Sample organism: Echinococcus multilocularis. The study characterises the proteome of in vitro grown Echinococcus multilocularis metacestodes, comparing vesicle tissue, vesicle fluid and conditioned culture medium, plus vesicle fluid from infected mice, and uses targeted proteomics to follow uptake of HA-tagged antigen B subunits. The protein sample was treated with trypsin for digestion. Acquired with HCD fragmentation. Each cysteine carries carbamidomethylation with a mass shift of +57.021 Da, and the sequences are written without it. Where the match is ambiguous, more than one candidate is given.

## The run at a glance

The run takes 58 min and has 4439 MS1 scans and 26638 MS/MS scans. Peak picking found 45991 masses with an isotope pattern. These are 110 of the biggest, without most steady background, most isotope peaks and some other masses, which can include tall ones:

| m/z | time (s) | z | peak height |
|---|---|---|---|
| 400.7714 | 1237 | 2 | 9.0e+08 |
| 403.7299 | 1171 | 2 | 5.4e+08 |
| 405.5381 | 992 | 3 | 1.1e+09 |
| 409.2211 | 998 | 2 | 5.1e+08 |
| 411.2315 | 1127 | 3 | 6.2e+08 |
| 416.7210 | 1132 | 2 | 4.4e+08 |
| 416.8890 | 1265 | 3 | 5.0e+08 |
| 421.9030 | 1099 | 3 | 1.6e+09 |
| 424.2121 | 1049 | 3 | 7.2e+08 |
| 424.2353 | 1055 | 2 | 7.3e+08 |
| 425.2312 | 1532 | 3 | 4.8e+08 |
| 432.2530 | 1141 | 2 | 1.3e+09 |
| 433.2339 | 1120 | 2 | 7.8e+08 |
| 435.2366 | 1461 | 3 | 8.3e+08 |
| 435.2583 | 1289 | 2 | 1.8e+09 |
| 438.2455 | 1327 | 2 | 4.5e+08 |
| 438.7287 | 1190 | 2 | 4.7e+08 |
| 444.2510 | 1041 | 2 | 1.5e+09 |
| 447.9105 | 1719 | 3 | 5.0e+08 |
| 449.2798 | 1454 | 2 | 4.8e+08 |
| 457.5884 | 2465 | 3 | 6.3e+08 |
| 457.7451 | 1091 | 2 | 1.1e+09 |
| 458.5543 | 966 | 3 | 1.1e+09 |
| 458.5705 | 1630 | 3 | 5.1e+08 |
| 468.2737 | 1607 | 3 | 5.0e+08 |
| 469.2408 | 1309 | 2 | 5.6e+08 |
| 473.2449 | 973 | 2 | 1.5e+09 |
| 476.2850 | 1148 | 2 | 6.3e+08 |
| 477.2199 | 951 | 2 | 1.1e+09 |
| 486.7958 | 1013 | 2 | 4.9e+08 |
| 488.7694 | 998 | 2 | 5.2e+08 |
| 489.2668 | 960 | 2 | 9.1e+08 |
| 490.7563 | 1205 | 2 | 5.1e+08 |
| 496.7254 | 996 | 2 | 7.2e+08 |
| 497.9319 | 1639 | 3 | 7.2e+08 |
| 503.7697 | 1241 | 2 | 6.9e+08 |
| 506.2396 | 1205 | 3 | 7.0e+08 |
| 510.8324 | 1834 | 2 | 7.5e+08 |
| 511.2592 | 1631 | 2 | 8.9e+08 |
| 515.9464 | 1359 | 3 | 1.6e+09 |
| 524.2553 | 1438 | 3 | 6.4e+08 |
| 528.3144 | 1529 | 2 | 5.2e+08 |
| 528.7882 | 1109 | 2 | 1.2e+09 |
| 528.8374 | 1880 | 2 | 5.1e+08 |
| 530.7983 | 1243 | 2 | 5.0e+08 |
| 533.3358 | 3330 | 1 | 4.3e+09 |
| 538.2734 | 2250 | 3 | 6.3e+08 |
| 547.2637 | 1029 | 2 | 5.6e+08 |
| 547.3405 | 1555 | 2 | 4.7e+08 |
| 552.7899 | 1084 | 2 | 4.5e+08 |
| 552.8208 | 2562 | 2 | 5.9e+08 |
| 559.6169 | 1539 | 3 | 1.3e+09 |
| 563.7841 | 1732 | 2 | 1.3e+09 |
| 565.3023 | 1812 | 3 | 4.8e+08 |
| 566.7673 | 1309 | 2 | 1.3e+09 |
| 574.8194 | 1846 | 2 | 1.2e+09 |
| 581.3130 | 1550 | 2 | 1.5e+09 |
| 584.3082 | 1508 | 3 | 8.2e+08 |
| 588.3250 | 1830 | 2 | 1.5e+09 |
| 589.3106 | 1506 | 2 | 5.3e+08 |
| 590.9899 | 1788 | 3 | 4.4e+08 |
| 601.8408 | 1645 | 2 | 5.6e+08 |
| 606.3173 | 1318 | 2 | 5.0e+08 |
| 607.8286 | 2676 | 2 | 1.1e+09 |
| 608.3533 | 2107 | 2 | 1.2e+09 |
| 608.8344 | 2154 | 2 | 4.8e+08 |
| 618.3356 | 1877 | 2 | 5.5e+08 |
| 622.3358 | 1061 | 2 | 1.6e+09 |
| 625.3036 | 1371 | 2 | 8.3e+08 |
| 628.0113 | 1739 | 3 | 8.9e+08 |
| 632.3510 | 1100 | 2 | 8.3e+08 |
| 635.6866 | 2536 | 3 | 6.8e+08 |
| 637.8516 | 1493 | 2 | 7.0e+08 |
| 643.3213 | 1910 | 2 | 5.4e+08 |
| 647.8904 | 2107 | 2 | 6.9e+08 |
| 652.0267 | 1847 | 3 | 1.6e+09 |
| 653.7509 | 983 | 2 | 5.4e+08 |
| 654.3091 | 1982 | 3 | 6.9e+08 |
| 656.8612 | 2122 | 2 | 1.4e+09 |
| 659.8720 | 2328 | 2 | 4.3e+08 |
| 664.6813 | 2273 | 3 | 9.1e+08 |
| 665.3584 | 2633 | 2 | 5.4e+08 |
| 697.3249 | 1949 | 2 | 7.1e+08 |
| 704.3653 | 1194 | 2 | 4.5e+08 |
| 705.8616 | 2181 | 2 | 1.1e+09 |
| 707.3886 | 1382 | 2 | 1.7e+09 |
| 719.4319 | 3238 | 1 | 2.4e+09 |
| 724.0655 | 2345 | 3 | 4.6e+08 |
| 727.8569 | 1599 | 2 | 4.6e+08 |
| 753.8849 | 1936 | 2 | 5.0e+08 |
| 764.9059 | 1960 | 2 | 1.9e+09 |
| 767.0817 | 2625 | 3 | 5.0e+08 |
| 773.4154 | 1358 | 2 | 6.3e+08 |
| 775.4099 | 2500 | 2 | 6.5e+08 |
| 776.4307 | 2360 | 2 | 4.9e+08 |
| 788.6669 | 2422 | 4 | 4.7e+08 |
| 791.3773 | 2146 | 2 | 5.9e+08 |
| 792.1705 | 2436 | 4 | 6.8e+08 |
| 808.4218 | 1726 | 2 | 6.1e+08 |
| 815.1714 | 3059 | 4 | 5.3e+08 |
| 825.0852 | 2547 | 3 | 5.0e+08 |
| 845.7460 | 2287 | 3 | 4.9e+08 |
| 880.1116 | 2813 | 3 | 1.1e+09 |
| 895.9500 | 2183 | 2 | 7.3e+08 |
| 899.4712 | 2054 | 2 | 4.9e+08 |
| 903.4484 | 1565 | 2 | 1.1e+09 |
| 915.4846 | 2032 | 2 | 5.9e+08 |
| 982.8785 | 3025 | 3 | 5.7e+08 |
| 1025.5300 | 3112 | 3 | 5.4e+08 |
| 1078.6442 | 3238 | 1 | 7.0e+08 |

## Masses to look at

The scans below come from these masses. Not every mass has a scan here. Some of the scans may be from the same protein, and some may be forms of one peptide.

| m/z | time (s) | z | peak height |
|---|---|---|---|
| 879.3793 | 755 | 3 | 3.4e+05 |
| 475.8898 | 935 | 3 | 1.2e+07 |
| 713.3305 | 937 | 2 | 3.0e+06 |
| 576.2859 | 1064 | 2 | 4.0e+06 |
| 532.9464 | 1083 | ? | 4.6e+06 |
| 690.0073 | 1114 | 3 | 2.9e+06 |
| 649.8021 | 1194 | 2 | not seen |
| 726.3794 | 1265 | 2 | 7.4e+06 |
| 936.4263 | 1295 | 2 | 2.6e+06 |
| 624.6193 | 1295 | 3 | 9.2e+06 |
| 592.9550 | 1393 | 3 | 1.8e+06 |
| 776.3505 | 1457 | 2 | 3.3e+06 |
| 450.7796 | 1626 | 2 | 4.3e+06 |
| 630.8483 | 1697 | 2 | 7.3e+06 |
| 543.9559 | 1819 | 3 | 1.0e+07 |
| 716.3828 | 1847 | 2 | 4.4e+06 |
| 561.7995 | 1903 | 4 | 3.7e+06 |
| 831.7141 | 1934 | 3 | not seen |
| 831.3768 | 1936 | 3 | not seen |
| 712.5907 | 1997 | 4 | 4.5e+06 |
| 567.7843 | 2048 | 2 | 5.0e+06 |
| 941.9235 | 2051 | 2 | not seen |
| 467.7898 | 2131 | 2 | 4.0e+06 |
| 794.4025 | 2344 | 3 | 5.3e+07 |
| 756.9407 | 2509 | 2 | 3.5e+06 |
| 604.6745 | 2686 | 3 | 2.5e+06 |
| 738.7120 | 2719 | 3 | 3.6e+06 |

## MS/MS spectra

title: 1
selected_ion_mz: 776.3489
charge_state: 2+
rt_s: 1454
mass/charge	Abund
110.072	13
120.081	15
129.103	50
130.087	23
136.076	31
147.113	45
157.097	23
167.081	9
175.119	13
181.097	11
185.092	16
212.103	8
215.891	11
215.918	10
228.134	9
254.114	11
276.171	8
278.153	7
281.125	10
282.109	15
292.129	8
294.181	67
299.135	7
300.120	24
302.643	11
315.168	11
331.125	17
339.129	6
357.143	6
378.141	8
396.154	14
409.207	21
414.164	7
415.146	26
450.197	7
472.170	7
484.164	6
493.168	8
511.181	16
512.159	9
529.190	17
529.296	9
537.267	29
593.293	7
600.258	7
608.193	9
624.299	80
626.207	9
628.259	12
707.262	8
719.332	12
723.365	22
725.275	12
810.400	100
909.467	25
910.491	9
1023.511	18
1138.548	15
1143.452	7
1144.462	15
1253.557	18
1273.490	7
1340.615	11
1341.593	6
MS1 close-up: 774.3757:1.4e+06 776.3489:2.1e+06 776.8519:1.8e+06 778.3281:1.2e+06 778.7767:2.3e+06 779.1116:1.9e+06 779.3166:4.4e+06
Peptide candidates:
  GGPSDDNVSVSGADFK, 0.99
Source protein: Epidermal growth factor receptor kinase (EmuJ_000099700, A0A087VYN4)
Peak assignments: 147.113: y1; 294.181: y2; 409.207: y3; 537.267: y5; 624.299: y6; 723.365: y7; 810.400: y8; 909.467: y9; 1023.511: y10; 1138.548: y11; 1253.557: y12; 719.332: y14^2+; 212.103: b3; 299.135: b4; 414.164: b5; 529.190: b6; 129.103: y1-H2O; 130.087: y1-NH3; 276.171: y2-H2O; 281.125: b4-H2O; 396.154: b5-H2O; 511.181: b6-H2O; 626.207: b7-NH3; 725.275: b8-NH3; 157.097: int PS-CO; 167.081: int PS-H2O; 185.092: int PS; 282.109: int PSD-H2O; 300.120: int PSD; 315.168: int VSGA; 331.125: int SGAD; 357.143: int GPSD; 415.146: int PSDD; 628.259: int PSDDNV; 120.081: immonium F

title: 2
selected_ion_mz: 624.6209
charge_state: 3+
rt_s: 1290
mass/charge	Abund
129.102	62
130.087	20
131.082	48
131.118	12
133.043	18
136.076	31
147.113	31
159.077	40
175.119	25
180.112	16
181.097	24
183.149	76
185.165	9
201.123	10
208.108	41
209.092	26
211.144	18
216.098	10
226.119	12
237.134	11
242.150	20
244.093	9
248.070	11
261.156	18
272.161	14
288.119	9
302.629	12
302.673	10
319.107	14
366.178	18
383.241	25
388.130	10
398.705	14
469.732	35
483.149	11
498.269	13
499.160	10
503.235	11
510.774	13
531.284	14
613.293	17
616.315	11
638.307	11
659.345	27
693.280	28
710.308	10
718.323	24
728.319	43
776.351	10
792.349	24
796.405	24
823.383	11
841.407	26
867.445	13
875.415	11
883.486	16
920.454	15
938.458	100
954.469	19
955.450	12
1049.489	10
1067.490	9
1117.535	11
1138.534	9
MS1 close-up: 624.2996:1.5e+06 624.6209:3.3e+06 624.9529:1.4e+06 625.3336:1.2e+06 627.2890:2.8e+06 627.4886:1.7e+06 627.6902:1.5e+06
Peptide candidates:
  SALQSCSAEPLDDDHVK, 0.99
Source protein: Immunogenic protein (EmuJ_000492700, A0A068Y653)
Peak assignments: 147.113: y1; 383.241: y3; 498.269: y4; 613.293: y5; 728.319: y6; 841.407: y7; 938.458: y8; 469.732: y8^2+; 1067.490: y9; 1138.534: y10; 159.077: b2; 272.161: b3; 129.102: y1-H2O; 130.087: y1-NH3; 710.308: y6-H2O; 920.454: y8-H2O; 1049.489: y9-H2O; 131.082: a2; 288.119: int SAE; 319.107: int CSA; 483.149: int DDDH; 693.280: int PLDDDH; 133.043: immonium C(cam)
Probably co-isolated: DLHHICVLNK (2+, m/z 624.83): 261.156: y2; 366.178: b3; 503.235: b4; 776.351: b6; 875.415: b7; 883.486: y7

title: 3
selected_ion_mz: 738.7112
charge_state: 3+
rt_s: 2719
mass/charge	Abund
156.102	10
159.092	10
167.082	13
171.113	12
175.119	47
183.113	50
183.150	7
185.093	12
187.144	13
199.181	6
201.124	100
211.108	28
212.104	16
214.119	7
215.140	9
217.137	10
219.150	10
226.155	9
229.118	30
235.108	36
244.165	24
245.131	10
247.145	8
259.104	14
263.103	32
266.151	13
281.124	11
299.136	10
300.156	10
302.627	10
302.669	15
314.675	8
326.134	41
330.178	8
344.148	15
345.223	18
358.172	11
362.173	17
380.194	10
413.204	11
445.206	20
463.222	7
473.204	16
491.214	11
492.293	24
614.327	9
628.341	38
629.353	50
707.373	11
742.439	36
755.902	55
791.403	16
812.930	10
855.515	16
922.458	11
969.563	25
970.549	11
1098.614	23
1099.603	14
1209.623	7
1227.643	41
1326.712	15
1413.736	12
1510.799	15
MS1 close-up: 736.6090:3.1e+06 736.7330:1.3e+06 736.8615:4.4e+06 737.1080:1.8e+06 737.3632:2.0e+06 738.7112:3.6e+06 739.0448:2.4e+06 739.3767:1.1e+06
Peptide candidates:
  EVDFVNPSVEENLLHFAVR, 0.99
Source protein: Hypothetical transcript (EmuJ_000378850, A0A068XWN2)
Peak assignments: 175.119: y1; 345.223: y3; 492.293: y4; 629.353: y5; 742.439: y6; 855.515: y7; 969.563: y8; 1098.614: y9; 1227.643: y10; 614.327: y10^2+; 1326.712: y11; 1413.736: y12; 707.373: y12^2+; 1510.799: y13; 755.902: y13^2+; 812.930: y14^2+; 229.118: b2; 344.148: b3; 491.214: b4; 1209.623: y10-H2O; 211.108: b2-H2O; 326.134: b3-H2O; 473.204: b4-H2O; 201.124: a2; 463.222: a4; 167.082: int PS-H2O; 171.113: int AV; 185.093: int PS; 212.104: int NP; 214.119: int VN; 219.150: int FV-CO; 235.108: int DF-CO; 247.145: int FV; 263.103: int DF; 281.124: int NPS-H2O; 299.136: int NPS; 362.173: int VDF; 413.204: int PSVE

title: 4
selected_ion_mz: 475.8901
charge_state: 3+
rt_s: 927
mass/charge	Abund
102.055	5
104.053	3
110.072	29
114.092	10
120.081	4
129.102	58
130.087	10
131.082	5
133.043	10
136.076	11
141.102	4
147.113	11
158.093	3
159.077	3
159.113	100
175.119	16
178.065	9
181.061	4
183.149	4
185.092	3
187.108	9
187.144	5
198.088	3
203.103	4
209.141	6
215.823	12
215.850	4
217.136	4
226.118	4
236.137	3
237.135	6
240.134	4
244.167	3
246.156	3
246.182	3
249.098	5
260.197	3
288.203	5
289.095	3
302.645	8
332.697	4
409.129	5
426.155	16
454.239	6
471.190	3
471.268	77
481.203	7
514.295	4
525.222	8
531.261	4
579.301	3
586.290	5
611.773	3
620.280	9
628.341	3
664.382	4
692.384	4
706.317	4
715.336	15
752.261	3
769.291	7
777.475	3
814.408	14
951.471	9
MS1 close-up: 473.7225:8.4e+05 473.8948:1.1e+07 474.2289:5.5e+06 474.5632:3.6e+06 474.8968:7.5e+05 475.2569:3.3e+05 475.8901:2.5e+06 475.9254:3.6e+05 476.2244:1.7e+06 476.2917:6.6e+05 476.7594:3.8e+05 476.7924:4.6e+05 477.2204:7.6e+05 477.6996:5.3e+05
Peptide candidates:
  SVCQHVEDPQAR, 0.99
Source protein: Rho guanine nucleotide exchange factor 16 (EmuJ_000237400, A0A087W205)
Peak assignments: 175.119: y1; 246.156: y2; 471.268: y4; 236.137: y4^2+; 586.290: y5; 715.336: y6; 814.408: y7; 951.471: y8; 620.280: y10^2+; 187.108: b2; 158.093: y1-NH3; 454.239: y4-NH3; 531.261: y9-H2O^2+; 611.773: y10-NH3^2+; 159.113: a2; 209.141: int HV-CO; 226.118: int PQ; 237.135: int HV; 289.095: int CQ; 426.155: int CQH; 481.203: int HVED; 525.222: int VCQH; 102.055: immonium E; 110.072: immonium H; 133.043: immonium C(cam)

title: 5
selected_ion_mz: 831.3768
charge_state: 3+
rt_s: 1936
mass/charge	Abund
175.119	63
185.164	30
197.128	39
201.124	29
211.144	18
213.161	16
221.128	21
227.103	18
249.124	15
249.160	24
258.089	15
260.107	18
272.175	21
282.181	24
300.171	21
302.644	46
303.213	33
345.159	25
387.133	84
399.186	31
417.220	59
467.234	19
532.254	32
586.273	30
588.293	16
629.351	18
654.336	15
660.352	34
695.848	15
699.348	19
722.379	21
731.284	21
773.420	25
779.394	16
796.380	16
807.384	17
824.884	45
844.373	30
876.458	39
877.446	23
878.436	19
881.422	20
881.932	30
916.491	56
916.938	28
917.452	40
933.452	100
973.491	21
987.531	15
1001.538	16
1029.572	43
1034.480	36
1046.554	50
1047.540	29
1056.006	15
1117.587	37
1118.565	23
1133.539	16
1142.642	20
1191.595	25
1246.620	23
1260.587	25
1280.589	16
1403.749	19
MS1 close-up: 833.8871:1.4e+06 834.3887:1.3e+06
Peptide candidates:
  CPECLAIGDTEEAICLKDQNR, 0.99
Source protein: Hypothetical transcript (EmuJ_000378850, A0A068XWN2)
Peak assignments: 175.119: y1; 417.220: y3; 532.254: y4; 660.352: y5; 773.420: y6; 933.452: y7; 467.234: y7^2+; 1046.554: y8; 1117.587: y9; 1246.620: y10; 796.380: y13^2+; 824.884: y14^2+; 881.422: y15^2+; 916.938: y16^2+; 973.491: y17^2+; 258.089: b2; 387.133: b3; 731.284: b6; 844.373: b7; 345.159: int CLA

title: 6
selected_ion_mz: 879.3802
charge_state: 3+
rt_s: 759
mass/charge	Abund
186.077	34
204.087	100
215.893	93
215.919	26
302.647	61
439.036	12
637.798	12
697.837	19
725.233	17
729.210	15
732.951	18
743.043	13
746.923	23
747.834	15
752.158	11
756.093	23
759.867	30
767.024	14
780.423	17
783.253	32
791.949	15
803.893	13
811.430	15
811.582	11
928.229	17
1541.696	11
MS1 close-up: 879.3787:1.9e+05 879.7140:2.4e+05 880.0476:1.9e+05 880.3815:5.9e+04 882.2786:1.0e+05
Peptide candidates: unidentified

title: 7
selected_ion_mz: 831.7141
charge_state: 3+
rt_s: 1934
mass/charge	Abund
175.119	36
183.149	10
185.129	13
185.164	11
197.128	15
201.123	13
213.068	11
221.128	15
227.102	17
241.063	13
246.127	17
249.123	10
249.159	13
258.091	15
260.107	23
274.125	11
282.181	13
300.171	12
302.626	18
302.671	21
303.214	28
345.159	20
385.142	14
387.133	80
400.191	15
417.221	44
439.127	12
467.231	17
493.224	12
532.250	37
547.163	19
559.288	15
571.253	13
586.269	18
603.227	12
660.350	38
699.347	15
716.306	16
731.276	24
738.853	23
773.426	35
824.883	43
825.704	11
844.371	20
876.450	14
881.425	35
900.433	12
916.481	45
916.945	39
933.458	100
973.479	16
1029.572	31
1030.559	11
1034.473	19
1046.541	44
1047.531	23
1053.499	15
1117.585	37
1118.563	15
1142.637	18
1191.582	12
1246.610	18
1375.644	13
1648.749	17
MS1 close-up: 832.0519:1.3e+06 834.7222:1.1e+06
Peptide candidates:
  CPECLAIGDTEEAICLKDQNR isolated at M+1, 0.99
Source protein: Hypothetical transcript (EmuJ_000378850, A0A068XWN2)
Peak assignments: 175.119: y1; 417.221: y3; 532.250: y4; 660.350: y5; 773.426: y6; 933.458: y7; 467.231: y7^2+; 1046.541: y8; 1117.585: y9; 559.288: y9^2+; 1246.610: y10; 1375.644: y11; 738.853: y12^2+; 1648.749: y14; 824.883: y14^2+; 881.425: y15^2+; 916.945: y16^2+; 973.479: y17^2+; 1053.499: y18^2+; 258.091: b2; 387.133: b3; 547.163: b4; 731.276: b6; 844.371: b7; 400.191: y3-NH3; 825.704: parent-NH3^3+; 185.129: int LA; 227.102: int PE; 345.159: int CLA; 571.253: int PECLA

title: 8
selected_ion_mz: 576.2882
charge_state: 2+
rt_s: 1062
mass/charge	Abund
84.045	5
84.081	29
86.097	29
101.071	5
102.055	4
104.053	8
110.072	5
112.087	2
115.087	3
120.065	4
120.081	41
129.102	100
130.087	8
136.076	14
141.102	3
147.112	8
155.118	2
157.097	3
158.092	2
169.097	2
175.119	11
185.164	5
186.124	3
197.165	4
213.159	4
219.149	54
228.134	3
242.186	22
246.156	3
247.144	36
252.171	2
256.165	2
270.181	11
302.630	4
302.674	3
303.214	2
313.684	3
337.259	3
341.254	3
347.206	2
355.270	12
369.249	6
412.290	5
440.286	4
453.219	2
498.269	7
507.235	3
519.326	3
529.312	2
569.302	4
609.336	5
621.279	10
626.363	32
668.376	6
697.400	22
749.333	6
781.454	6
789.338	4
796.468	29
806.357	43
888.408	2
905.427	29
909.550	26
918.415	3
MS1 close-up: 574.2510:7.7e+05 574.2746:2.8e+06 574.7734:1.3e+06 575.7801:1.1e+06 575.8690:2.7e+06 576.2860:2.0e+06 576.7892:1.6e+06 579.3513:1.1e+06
Peptide candidates:
  VFVGQNCTAR, 0.99
Source protein: Zinc finger C2H2 (EmuJ_000165000, A0A087VZZ8)
Peak assignments: 175.119: y1; 246.156: y2; 347.206: y3; 507.235: y4; 621.279: y5; 749.333: y6; 806.357: y7; 905.427: y8; 453.219: y8^2+; 247.144: b2; 158.092: y1-NH3; 302.630: y5-NH3^2+; 789.338: y7-NH3; 888.408: b8-H2O; 219.149: a2; 84.045: immonium Q-NH3; 101.071: immonium Q; 112.087: immonium R-NH3; 120.081: immonium F
Probably co-isolated: IKIVAPPERK (2+, m/z 575.87): 147.112: y1; 242.186: b2; 303.214: y2; 355.270: b3; 529.312: y4; 626.363: y5; 697.400: y6; 796.468: y7; 909.550: y8

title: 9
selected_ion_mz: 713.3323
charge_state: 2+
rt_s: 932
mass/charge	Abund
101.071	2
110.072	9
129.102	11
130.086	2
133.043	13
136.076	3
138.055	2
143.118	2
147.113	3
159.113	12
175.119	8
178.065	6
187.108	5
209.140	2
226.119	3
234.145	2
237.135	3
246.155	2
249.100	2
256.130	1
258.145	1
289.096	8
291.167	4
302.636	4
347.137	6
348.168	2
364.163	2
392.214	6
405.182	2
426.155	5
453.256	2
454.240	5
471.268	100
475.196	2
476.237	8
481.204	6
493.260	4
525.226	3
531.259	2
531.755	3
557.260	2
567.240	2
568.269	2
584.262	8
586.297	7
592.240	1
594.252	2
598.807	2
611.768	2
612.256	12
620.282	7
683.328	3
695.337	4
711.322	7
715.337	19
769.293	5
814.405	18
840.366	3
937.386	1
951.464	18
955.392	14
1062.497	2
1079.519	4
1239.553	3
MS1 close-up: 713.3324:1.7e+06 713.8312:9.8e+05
Same neutral mass as scan 4, in a different charge state and at about the same time. The peaks in common include that scan's y1, y2, y4, y5, y6, y7, y8 and y10^2+.
Peptide candidates:
  SVCQHVEDPQAR, 0.99
Source protein: Rho guanine nucleotide exchange factor 16 (EmuJ_000237400, A0A087W205)
Peak assignments: 175.119: y1; 246.155: y2; 471.268: y4; 586.297: y5; 715.337: y6; 814.405: y7; 951.464: y8; 476.237: y8^2+; 1079.519: y9; 1239.553: y10; 620.282: y10^2+; 187.108: b2; 347.137: b3; 475.196: b4; 612.256: b5; 711.322: b6; 840.366: b7; 955.392: b8; 453.256: y4-H2O; 454.240: y4-NH3; 1062.497: y9-NH3; 531.259: y9-H2O^2+; 531.755: y9-NH3^2+; 611.768: y10-NH3^2+; 594.252: b5-H2O; 937.386: b8-H2O; 159.113: a2; 584.262: a5; 683.328: a6; 209.140: int HV-CO; 226.119: int PQ; 237.135: int HV; 289.096: int CQ; 426.155: int CQH; 481.204: int HVED; 525.226: int VCQH; 101.071: immonium Q; 110.072: immonium H; 133.043: immonium C(cam)

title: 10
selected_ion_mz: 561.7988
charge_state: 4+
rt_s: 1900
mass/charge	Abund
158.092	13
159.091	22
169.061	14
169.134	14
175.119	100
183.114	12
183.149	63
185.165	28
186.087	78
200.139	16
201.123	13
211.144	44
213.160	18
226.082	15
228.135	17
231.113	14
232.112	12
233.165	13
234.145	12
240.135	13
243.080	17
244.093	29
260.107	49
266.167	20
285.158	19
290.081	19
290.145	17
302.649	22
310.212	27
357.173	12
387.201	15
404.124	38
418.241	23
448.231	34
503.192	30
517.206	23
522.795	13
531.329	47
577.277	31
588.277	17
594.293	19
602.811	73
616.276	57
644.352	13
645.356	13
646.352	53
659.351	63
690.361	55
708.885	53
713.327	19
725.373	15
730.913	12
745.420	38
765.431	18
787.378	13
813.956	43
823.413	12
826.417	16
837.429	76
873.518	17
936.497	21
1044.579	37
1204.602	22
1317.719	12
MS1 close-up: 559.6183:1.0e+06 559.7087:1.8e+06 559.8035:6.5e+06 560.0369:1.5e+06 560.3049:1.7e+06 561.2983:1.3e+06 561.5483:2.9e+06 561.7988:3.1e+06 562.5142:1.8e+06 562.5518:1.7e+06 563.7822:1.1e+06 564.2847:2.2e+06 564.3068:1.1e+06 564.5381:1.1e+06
Peptide candidates:
  TKINPDDPFHIVPNIRPDR, 0.25
Source protein: Rho guanine nucleotide exchange factor 16 (EmuJ_000237400, A0A087W205), if the peptide is right
Peak assignments: 175.119: y1; 290.145: y2; 387.201: y3; 730.913: y12^2+; 158.092: y1-NH3; 837.429: y14-NH3^2+

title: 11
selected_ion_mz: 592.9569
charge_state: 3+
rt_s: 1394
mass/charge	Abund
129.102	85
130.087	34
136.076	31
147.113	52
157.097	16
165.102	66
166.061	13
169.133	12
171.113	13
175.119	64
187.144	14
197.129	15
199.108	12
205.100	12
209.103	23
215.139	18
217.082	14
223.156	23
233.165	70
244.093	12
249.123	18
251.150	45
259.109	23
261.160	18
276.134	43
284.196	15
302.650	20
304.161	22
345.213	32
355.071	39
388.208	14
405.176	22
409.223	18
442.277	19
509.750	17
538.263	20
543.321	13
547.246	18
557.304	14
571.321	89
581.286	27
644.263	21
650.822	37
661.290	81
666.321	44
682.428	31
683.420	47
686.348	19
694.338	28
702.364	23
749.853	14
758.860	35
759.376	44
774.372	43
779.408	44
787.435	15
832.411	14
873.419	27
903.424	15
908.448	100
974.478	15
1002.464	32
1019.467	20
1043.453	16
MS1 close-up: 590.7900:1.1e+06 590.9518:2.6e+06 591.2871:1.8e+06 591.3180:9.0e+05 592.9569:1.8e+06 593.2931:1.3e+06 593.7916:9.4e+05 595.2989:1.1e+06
Peptide candidates:
  LFESPESERVEEPTK, 0.90
Source protein: p30 dbc protein (A0A068Y9Q0)
Peak assignments: 147.113: y1; 345.213: y3; 702.364: y6; 650.822: y11^2+; 694.338: y12^2+; 758.860: y13^2+; 261.160: b2; 129.102: y1-H2O; 130.087: y1-NH3; 749.853: y13-H2O^2+; 233.165: a2

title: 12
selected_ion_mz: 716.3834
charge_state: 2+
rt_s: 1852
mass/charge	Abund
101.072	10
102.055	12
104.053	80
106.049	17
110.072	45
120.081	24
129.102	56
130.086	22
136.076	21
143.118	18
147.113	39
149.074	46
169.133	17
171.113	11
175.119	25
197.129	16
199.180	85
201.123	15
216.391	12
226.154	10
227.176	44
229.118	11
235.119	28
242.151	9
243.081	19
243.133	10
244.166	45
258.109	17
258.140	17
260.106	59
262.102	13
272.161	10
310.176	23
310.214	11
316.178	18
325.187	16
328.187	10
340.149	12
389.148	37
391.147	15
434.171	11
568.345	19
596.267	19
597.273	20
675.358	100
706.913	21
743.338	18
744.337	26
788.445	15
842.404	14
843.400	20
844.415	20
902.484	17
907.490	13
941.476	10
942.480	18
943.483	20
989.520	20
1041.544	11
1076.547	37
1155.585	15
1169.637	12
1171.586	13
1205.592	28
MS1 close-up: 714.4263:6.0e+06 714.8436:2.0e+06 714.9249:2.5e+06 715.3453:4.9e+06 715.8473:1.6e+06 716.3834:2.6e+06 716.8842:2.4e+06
Peptide candidates:
  LLESSNLPNAAFR, 0.99
Source protein: Rho guanine nucleotide exchange factor 16 (EmuJ_000237400, A0A087W205)
Peak assignments: 175.119: y1; 675.358: y6; 788.445: y7; 902.484: y8; 989.520: y9; 1076.547: y10; 1205.592: y11; 227.176: b2; 199.180: a2; 325.187: int NLP; 102.055: immonium E; 120.081: immonium F
Probably co-isolated: MQEVVVFGNDYK (2+, m/z 714.85): 147.113: y1; 260.106: b2; 310.176: y2; 389.148: b3; 596.267: y5; 743.338: y6; 842.404: y7; 941.476: y8

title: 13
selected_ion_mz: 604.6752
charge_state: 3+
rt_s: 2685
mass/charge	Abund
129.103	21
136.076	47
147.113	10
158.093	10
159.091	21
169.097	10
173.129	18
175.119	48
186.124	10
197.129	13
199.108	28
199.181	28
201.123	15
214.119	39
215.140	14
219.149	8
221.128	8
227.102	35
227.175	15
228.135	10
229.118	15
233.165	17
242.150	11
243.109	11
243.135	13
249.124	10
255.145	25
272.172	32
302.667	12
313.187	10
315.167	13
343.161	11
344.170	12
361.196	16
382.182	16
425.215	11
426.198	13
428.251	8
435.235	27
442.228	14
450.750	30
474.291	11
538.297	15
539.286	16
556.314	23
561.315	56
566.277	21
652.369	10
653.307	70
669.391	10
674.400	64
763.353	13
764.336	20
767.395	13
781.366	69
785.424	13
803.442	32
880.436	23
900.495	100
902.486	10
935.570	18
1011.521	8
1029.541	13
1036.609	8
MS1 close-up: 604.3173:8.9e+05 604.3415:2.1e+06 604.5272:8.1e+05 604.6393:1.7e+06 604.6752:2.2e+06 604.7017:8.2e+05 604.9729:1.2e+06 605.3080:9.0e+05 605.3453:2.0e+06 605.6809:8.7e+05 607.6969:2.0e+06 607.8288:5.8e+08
Peptide candidates:
  LIQNSLIEPELSLWR isolated at M+1, 0.99
Source protein: Epidermal growth factor receptor kinase (EmuJ_000099700, A0A087VYN4)
Peak assignments: 175.119: y1; 361.196: y2; 474.291: y3; 561.315: y4; 674.400: y5; 803.442: y6; 900.495: y7; 450.750: y7^2+; 1029.541: y8; 227.175: b2; 556.314: b5; 669.391: b6; 158.093: y1-NH3; 344.170: y2-NH3; 785.424: y6-H2O; 1011.521: y8-H2O; 538.297: b5-H2O; 539.286: b5-NH3; 652.369: b6-NH3; 199.181: a2; 173.129: int SL-CO; 199.108: int EP-CO; 201.123: int SL; 215.140: int IE-CO; 227.102: int EP; 242.150: int IQ; 243.109: int QN; 243.135: int IE; 315.167: int NSL; 428.251: int NSLI; 159.091: immonium W

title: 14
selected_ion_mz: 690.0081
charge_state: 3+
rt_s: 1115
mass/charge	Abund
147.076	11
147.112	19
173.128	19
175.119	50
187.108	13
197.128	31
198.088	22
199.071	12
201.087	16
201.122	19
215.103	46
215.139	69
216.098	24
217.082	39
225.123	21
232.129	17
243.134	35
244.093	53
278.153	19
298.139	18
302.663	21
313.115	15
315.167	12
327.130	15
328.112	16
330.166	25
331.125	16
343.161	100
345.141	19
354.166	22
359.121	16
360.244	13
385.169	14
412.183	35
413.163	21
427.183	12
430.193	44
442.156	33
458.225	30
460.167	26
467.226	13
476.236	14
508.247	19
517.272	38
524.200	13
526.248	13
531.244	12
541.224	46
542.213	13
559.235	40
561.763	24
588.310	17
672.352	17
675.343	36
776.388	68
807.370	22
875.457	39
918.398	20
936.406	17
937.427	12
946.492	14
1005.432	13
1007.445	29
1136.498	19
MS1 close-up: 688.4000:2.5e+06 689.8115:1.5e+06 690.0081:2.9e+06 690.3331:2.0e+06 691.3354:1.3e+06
Peptide candidates:
  SIHEPATSGGNAAVTSAPASSR, 0.98
Source protein: Hypothetical transcript (EmuJ_000365200, A0A068XWD4)
Peak assignments: 175.119: y1; 517.272: y5; 588.310: y6; 675.343: y7; 776.388: y8; 875.457: y9; 946.492: y10; 201.122: b2; 467.226: b4; 937.427: b10; 526.248: b11^2+; 561.763: b12^2+; 173.128: a2; 298.139: int EPA; 343.161: int PASS

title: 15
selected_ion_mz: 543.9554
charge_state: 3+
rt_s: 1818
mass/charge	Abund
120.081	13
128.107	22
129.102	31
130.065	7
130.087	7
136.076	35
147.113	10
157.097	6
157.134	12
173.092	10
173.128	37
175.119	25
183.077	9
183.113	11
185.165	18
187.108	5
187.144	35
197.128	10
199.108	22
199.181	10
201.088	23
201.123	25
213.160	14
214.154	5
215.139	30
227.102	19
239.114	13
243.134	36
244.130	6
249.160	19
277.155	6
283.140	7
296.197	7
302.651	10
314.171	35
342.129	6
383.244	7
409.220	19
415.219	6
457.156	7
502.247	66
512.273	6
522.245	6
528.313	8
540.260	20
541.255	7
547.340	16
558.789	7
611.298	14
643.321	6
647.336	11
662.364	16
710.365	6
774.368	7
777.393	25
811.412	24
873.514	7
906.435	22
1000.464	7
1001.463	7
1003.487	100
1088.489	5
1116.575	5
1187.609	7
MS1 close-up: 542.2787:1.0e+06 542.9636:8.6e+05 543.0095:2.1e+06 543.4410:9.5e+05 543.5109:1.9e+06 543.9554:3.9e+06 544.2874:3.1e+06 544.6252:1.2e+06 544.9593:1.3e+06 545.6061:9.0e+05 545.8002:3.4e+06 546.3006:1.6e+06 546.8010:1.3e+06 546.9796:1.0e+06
Peptide candidates:
  VTIEALPEDDMIKR, 0.99
Source protein: Rho guanine nucleotide exchange factor 16 (EmuJ_000237400, A0A087W205)
Peak assignments: 175.119: y1; 547.340: y4; 662.364: y5; 777.393: y6; 906.435: y7; 1003.487: y8; 502.247: y8^2+; 1116.575: y9; 558.789: y9^2+; 1187.609: y10; 201.123: b2; 183.113: b2-H2O; 296.197: b3-H2O; 173.128: a2; 314.171: int IEA; 342.129: int PED; 415.219: int TIEA; 457.156: int PEDD
Probably co-isolated: HTVAMLTGDGVSPEMMEHVK (4+, m/z 543.01): 147.113: y1; 239.114: b2; 409.220: b4; 540.260: b5; 643.321: y5; 774.368: y6; 811.412: b8; 1000.464: y8

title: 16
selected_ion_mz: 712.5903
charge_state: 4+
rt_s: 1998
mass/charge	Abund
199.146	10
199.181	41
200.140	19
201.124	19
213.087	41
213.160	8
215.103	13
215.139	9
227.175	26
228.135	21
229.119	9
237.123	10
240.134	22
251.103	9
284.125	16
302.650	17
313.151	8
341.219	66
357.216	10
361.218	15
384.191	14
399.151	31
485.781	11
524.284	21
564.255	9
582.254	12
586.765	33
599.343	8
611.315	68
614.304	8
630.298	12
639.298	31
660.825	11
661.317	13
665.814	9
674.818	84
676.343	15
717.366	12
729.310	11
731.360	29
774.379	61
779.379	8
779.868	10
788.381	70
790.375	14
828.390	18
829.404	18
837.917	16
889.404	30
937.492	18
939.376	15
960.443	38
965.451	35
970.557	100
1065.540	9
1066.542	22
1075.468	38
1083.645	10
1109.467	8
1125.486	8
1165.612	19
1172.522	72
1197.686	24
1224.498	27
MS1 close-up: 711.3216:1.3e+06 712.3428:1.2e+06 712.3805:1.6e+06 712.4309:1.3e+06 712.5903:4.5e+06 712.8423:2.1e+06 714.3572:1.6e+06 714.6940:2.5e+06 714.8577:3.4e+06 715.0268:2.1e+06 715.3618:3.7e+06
Peptide candidates:
  DVETHFVHPTNALNVPDADYSYSVR isolated at M+1, 0.99
Source protein: p30 dbc protein (A0A068Y9Q0)
Peak assignments: 361.218: y3; 524.284: y4; 611.315: y5; 774.379: y6; 889.404: y7; 960.443: y8; 1075.468: y9; 1172.522: y10; 586.765: y10^2+; 215.103: b2; 582.254: b5; 828.390: b7; 965.451: b8; 639.298: b11^2+; 674.818: b12^2+; 731.360: b13^2+; 788.381: b14^2+; 837.917: b15^2+; 630.298: b11-H2O^2+; 665.814: b12-H2O^2+; 779.379: b14-H2O^2+; 779.868: b14-NH3^2+; 829.404: b15-NH3^2+; 200.140: int LN-CO; 201.124: int VE-CO; 213.087: int PD; 228.135: int LN; 229.119: int VE; 251.103: int YS; 284.125: int PDA; 313.151: int PTN; 384.191: int PTNA; 399.151: int PDAD

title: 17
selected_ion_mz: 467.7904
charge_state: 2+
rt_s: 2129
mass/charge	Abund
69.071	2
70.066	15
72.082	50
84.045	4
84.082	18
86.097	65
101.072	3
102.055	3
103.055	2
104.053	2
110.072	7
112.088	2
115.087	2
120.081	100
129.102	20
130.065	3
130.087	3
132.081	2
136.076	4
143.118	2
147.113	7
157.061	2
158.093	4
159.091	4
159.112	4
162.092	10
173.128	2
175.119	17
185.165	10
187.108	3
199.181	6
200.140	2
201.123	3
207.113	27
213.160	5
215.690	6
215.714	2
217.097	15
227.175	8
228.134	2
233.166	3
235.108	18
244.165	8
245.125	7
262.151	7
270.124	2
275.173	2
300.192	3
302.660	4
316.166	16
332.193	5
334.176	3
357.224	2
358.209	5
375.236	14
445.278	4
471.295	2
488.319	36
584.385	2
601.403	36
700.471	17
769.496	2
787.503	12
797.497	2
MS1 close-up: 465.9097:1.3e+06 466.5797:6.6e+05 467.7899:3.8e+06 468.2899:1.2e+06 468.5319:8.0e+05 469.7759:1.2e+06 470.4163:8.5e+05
Peptide candidates:
  FSVILLSR, 0.99
Source protein: Epidermal growth factor receptor kinase (EmuJ_000099700, A0A087VYN4)
Peak assignments: 175.119: y1; 262.151: y2; 375.236: y3; 488.319: y4; 601.403: y5; 700.471: y6; 787.503: y7; 235.108: b2; 334.176: b3; 158.093: y1-NH3; 245.125: y2-NH3; 357.224: y3-H2O; 358.209: y3-NH3; 471.295: y4-NH3; 769.496: y7-H2O; 217.097: b2-H2O; 316.166: b3-H2O; 207.113: a2; 159.112: int SV-CO; 173.128: int LS-CO; 185.165: int VI-CO; 187.108: int SV; 199.181: int IL-CO; 201.123: int LS; 213.160: int VI; 227.175: int IL; 300.192: int SVI; 72.082: immonium V; 86.097: immonium L/I; 112.088: immonium R-NH3; 120.081: immonium F

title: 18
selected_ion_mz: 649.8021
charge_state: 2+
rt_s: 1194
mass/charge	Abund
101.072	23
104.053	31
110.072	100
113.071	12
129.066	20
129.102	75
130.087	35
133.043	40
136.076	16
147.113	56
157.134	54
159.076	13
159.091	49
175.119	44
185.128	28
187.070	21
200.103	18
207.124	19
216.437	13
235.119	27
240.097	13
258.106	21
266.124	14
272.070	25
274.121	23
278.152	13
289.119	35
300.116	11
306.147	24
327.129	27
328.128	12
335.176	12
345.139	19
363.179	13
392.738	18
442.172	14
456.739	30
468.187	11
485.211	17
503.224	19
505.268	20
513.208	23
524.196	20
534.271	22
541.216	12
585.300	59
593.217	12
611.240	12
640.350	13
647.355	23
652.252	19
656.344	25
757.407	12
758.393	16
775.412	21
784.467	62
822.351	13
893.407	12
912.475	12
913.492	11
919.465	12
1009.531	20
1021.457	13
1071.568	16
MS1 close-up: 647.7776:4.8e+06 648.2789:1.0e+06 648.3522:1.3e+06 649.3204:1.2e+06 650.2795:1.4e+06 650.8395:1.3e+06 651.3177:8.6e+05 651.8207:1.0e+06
Peptide candidates:
  (+42.01)-SCPHQLGAAGMK, 0.99
Source protein: Leukotriene A 4 hydrolase (EmuJ_000972400, A0A068YFE2)
Peak assignments: 147.113: y1; 278.152: y2; 335.176: y3; 534.271: y6; 647.355: y7; 775.412: y8; 912.475: y9; 456.739: y9^2+; 1009.531: y10; 505.268: y10^2+; 524.196: b4; 652.252: b5; 822.351: b7; 893.407: b8; 1021.457: b10; 129.102: y1-H2O; 130.087: y1-NH3; 758.393: y8-NH3; 272.070: b2-H2O; 200.103: int GAA; 363.179: int PHQ; 101.072: immonium Q; 104.053: immonium M; 110.072: immonium H; 133.043: immonium C(cam)

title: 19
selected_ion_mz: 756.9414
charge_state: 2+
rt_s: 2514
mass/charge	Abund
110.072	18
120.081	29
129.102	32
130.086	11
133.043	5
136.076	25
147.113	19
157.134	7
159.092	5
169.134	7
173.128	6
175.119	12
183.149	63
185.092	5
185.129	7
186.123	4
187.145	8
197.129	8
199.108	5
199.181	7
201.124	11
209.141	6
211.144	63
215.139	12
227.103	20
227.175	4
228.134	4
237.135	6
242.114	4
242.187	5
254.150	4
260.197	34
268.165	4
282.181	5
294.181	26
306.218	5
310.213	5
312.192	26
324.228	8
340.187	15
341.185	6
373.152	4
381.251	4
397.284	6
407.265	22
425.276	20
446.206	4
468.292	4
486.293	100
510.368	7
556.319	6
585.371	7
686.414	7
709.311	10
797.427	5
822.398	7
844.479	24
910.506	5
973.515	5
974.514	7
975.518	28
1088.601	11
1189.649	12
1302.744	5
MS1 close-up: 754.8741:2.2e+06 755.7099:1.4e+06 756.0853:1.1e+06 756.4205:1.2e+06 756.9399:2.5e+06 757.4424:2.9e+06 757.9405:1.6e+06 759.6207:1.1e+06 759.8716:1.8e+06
Peptide candidates:
  LPLTLMSATVPELK, 0.99
Source protein: p30 dbc protein (A0A068Y9Q0)
Peak assignments: 147.113: y1; 260.197: y2; 486.293: y4; 686.414: y6; 844.479: y8; 975.518: y9; 1088.601: y10; 1189.649: y11; 1302.744: y12; 211.144: b2; 324.228: b3; 425.276: b4; 129.102: y1-H2O; 130.086: y1-NH3; 242.187: y2-H2O; 306.218: b3-H2O; 407.265: b4-H2O; 910.506: b9-H2O; 183.149: a2; 397.284: a4; 169.134: int VP-CO; 173.128: int TV-CO; 187.145: int LT-CO; 197.129: int VP; 199.108: int PE-CO; 201.124: int TV; 215.139: int LT; 227.103: int PE; 294.181: int PLT-H2O; 312.192: int PLT; 340.187: int PEL; 556.319: int PLTLM

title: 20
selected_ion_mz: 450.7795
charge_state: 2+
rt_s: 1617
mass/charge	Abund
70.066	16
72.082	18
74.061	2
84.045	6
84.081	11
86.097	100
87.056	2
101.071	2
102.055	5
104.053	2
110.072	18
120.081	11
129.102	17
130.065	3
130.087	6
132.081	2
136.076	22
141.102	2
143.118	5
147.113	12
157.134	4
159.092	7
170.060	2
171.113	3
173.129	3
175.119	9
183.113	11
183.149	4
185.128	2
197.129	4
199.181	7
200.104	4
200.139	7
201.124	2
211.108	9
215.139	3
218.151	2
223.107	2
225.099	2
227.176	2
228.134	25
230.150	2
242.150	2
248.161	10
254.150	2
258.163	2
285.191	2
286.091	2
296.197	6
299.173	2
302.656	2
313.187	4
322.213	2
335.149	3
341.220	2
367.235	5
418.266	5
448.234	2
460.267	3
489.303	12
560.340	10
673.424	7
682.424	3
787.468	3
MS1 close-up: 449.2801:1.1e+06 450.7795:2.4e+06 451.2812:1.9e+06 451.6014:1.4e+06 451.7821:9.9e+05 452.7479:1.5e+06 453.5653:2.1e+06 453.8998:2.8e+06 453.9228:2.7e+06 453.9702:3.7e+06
Peptide candidates:
  LNLAAGLTK, 0.99
Source protein: Rho guanine nucleotide exchange factor 16 (EmuJ_000237400, A0A087W205)
Peak assignments: 147.113: y1; 248.161: y2; 418.266: y4; 489.303: y5; 560.340: y6; 673.424: y7; 787.468: y8; 228.134: b2; 341.220: b3; 129.102: y1-H2O; 130.087: y1-NH3; 230.150: y2-H2O; 201.124: y4-NH3^2+; 211.108: b2-NH3; 200.139: a2; 143.118: int GL-CO; 157.134: int LA-CO; 171.113: int GL; 185.128: int LA; 197.129: int LT-H2O; 200.104: int AAG; 215.139: int LT; 242.150: int AGL; 299.173: int NLA; 313.187: int LAAG; 74.061: immonium T; 84.081: immonium K-NH3; 86.097: immonium L/I; 87.056: immonium N

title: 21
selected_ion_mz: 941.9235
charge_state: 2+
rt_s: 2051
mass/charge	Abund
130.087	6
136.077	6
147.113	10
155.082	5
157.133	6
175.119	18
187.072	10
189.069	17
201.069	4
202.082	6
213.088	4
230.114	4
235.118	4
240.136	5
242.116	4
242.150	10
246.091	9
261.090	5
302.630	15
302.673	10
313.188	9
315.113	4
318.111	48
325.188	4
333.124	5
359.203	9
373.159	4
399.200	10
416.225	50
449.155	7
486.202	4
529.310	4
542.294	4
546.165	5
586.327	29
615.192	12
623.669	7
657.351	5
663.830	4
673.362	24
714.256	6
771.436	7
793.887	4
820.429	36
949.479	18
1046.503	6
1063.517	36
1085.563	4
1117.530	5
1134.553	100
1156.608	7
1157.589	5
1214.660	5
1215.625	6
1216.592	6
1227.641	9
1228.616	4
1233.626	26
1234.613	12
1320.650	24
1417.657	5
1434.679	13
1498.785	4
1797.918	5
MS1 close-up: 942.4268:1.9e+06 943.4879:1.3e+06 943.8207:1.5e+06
Peptide candidates:
  MGEMNSVANEFSGIGPSR, 0.99
Source protein: Rho guanine nucleotide exchange factor 16 (EmuJ_000237400, A0A087W205)
Peak assignments: 175.119: y1; 359.203: y3; 416.225: y4; 529.310: y5; 586.327: y6; 673.362: y7; 820.429: y8; 949.479: y9; 1063.517: y10; 1134.553: y11; 1233.626: y12; 1320.650: y13; 189.069: b2; 318.111: b3; 449.155: b4; 399.200: y4-NH3; 1117.530: y11-NH3; 1215.625: y12-H2O; 1216.592: y12-NH3; 1417.657: y14-NH3; 546.165: b5-NH3; 155.082: int GP; 187.072: int GE; 202.082: int NS; 246.091: int MN; 261.090: int EM; 315.113: int MNS-H2O; 325.188: int GIGP; 333.124: int MNS

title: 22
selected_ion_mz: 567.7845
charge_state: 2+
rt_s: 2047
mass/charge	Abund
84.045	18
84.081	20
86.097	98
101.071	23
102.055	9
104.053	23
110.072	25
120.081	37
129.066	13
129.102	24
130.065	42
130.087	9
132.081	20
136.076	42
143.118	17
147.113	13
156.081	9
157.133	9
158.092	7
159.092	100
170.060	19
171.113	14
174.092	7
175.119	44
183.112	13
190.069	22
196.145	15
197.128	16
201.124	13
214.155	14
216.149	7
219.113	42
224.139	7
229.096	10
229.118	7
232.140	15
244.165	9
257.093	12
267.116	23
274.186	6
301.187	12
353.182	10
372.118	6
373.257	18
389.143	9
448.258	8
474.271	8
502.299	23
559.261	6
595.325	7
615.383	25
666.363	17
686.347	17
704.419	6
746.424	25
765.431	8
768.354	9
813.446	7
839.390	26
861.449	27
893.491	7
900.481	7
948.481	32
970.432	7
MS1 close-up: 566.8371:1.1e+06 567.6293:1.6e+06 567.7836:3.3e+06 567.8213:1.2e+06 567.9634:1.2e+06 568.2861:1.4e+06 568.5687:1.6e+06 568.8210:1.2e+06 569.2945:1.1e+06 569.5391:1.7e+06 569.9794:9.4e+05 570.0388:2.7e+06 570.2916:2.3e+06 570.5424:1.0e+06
Peptide candidates:
  WSDMLEVVR, 0.99
Source protein: Rho guanine nucleotide exchange factor 16 (EmuJ_000237400, A0A087W205)
Peak assignments: 175.119: y1; 274.186: y2; 373.257: y3; 502.299: y4; 615.383: y5; 746.424: y6; 861.449: y7; 948.481: y8; 389.143: b3; 158.092: y1-NH3; 84.045: immonium E-H2O; 86.097: immonium L/I; 102.055: immonium E; 104.053: immonium M; 159.092: immonium W

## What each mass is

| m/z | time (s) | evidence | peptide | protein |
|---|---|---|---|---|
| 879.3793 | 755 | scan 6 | unlabelled | - |
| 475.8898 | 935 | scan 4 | SVCQHVEDPQAR | Rho guanine nucleotide exchange factor 16 (A0A087W205) |
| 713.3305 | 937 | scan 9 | SVCQHVEDPQAR | Rho guanine nucleotide exchange factor 16 (A0A087W205) |
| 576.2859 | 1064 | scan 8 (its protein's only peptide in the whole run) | VFVGQNCTAR | Zinc finger C2H2 (A0A087VZZ8) (rests on one peptide) |
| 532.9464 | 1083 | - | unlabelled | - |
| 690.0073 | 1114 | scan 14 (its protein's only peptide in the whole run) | SIHEPATSGGNAAVTSAPASSR | Hypothetical transcript (A0A068XWD4) (rests on one peptide) |
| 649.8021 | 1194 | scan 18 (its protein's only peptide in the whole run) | (+42.01)-SCPHQLGAAGMK | Leukotriene A 4 hydrolase (A0A068YFE2) (rests on one peptide) |
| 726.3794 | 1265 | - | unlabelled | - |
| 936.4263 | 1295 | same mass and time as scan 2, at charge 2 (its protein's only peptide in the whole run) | SALQSCSAEPLDDDHVK | Immunogenic protein (A0A068Y653) (rests on one peptide) |
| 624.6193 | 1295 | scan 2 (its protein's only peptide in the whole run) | SALQSCSAEPLDDDHVK | Immunogenic protein (A0A068Y653) (rests on one peptide) |
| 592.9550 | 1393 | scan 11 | LFESPESERVEEPTK | p30 dbc protein (A0A068Y9Q0) |
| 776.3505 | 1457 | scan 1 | GGPSDDNVSVSGADFK | Epidermal growth factor receptor kinase (A0A087VYN4) |
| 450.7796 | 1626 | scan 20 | LNLAAGLTK | Rho guanine nucleotide exchange factor 16 (A0A087W205) |
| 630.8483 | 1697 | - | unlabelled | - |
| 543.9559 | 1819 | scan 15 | VTIEALPEDDMIKR | Rho guanine nucleotide exchange factor 16 (A0A087W205) |
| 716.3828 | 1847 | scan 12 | LLESSNLPNAAFR | Rho guanine nucleotide exchange factor 16 (A0A087W205) |
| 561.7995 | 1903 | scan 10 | TKINPDDPFHIVPNIRPDR (only a guess) | Rho guanine nucleotide exchange factor 16 (A0A087W205), if the peptide is right |
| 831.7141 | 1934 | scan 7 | CPECLAIGDTEEAICLKDQNR isolated at M+1 | Hypothetical transcript (A0A068XWN2) |
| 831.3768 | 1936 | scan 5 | CPECLAIGDTEEAICLKDQNR | Hypothetical transcript (A0A068XWN2) |
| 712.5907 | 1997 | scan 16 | DVETHFVHPTNALNVPDADYSYSVR isolated at M+1 | p30 dbc protein (A0A068Y9Q0) |
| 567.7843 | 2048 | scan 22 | WSDMLEVVR | Rho guanine nucleotide exchange factor 16 (A0A087W205) |
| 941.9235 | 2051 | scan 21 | MGEMNSVANEFSGIGPSR | Rho guanine nucleotide exchange factor 16 (A0A087W205) |
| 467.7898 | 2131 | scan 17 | FSVILLSR | Epidermal growth factor receptor kinase (A0A087VYN4) |
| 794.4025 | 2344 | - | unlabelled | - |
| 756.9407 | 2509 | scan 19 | LPLTLMSATVPELK | p30 dbc protein (A0A068Y9Q0) |
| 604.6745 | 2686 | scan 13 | LIQNSLIEPELSLWR isolated at M+1 | Epidermal growth factor receptor kinase (A0A087VYN4) |
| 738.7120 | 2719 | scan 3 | EVDFVNPSVEENLLHFAVR | Hypothetical transcript (A0A068XWN2) |

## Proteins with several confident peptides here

- Scans 1, 13 and 17: 3 peptides of Epidermal growth factor receptor kinase (EmuJ_000099700, A0A087VYN4). These scans cover residues 252-267, 324-331 and 385-399 of its 540 residues.
- Scans 3, 5 and 7: 2 peptides of Hypothetical transcript (EmuJ_000378850, A0A068XWN2). These scans cover residues 56-74 and 199-219 of its 334 residues.
- Scans 4, 9, 12, 15, 20, 21 and 22: 6 peptides of Rho guanine nucleotide exchange factor 16 (EmuJ_000237400, A0A087W205). These scans cover residues 266-283, 286-303, 536-548, 594-607 and 795-806 of its 847 residues. Scan 10 may belong here too.
- Scans 11, 16 and 19: 3 peptides of p30 dbc protein (A0A068Y9Q0). These scans cover residues 98-111, 154-178 and 337-351 of its 891 residues.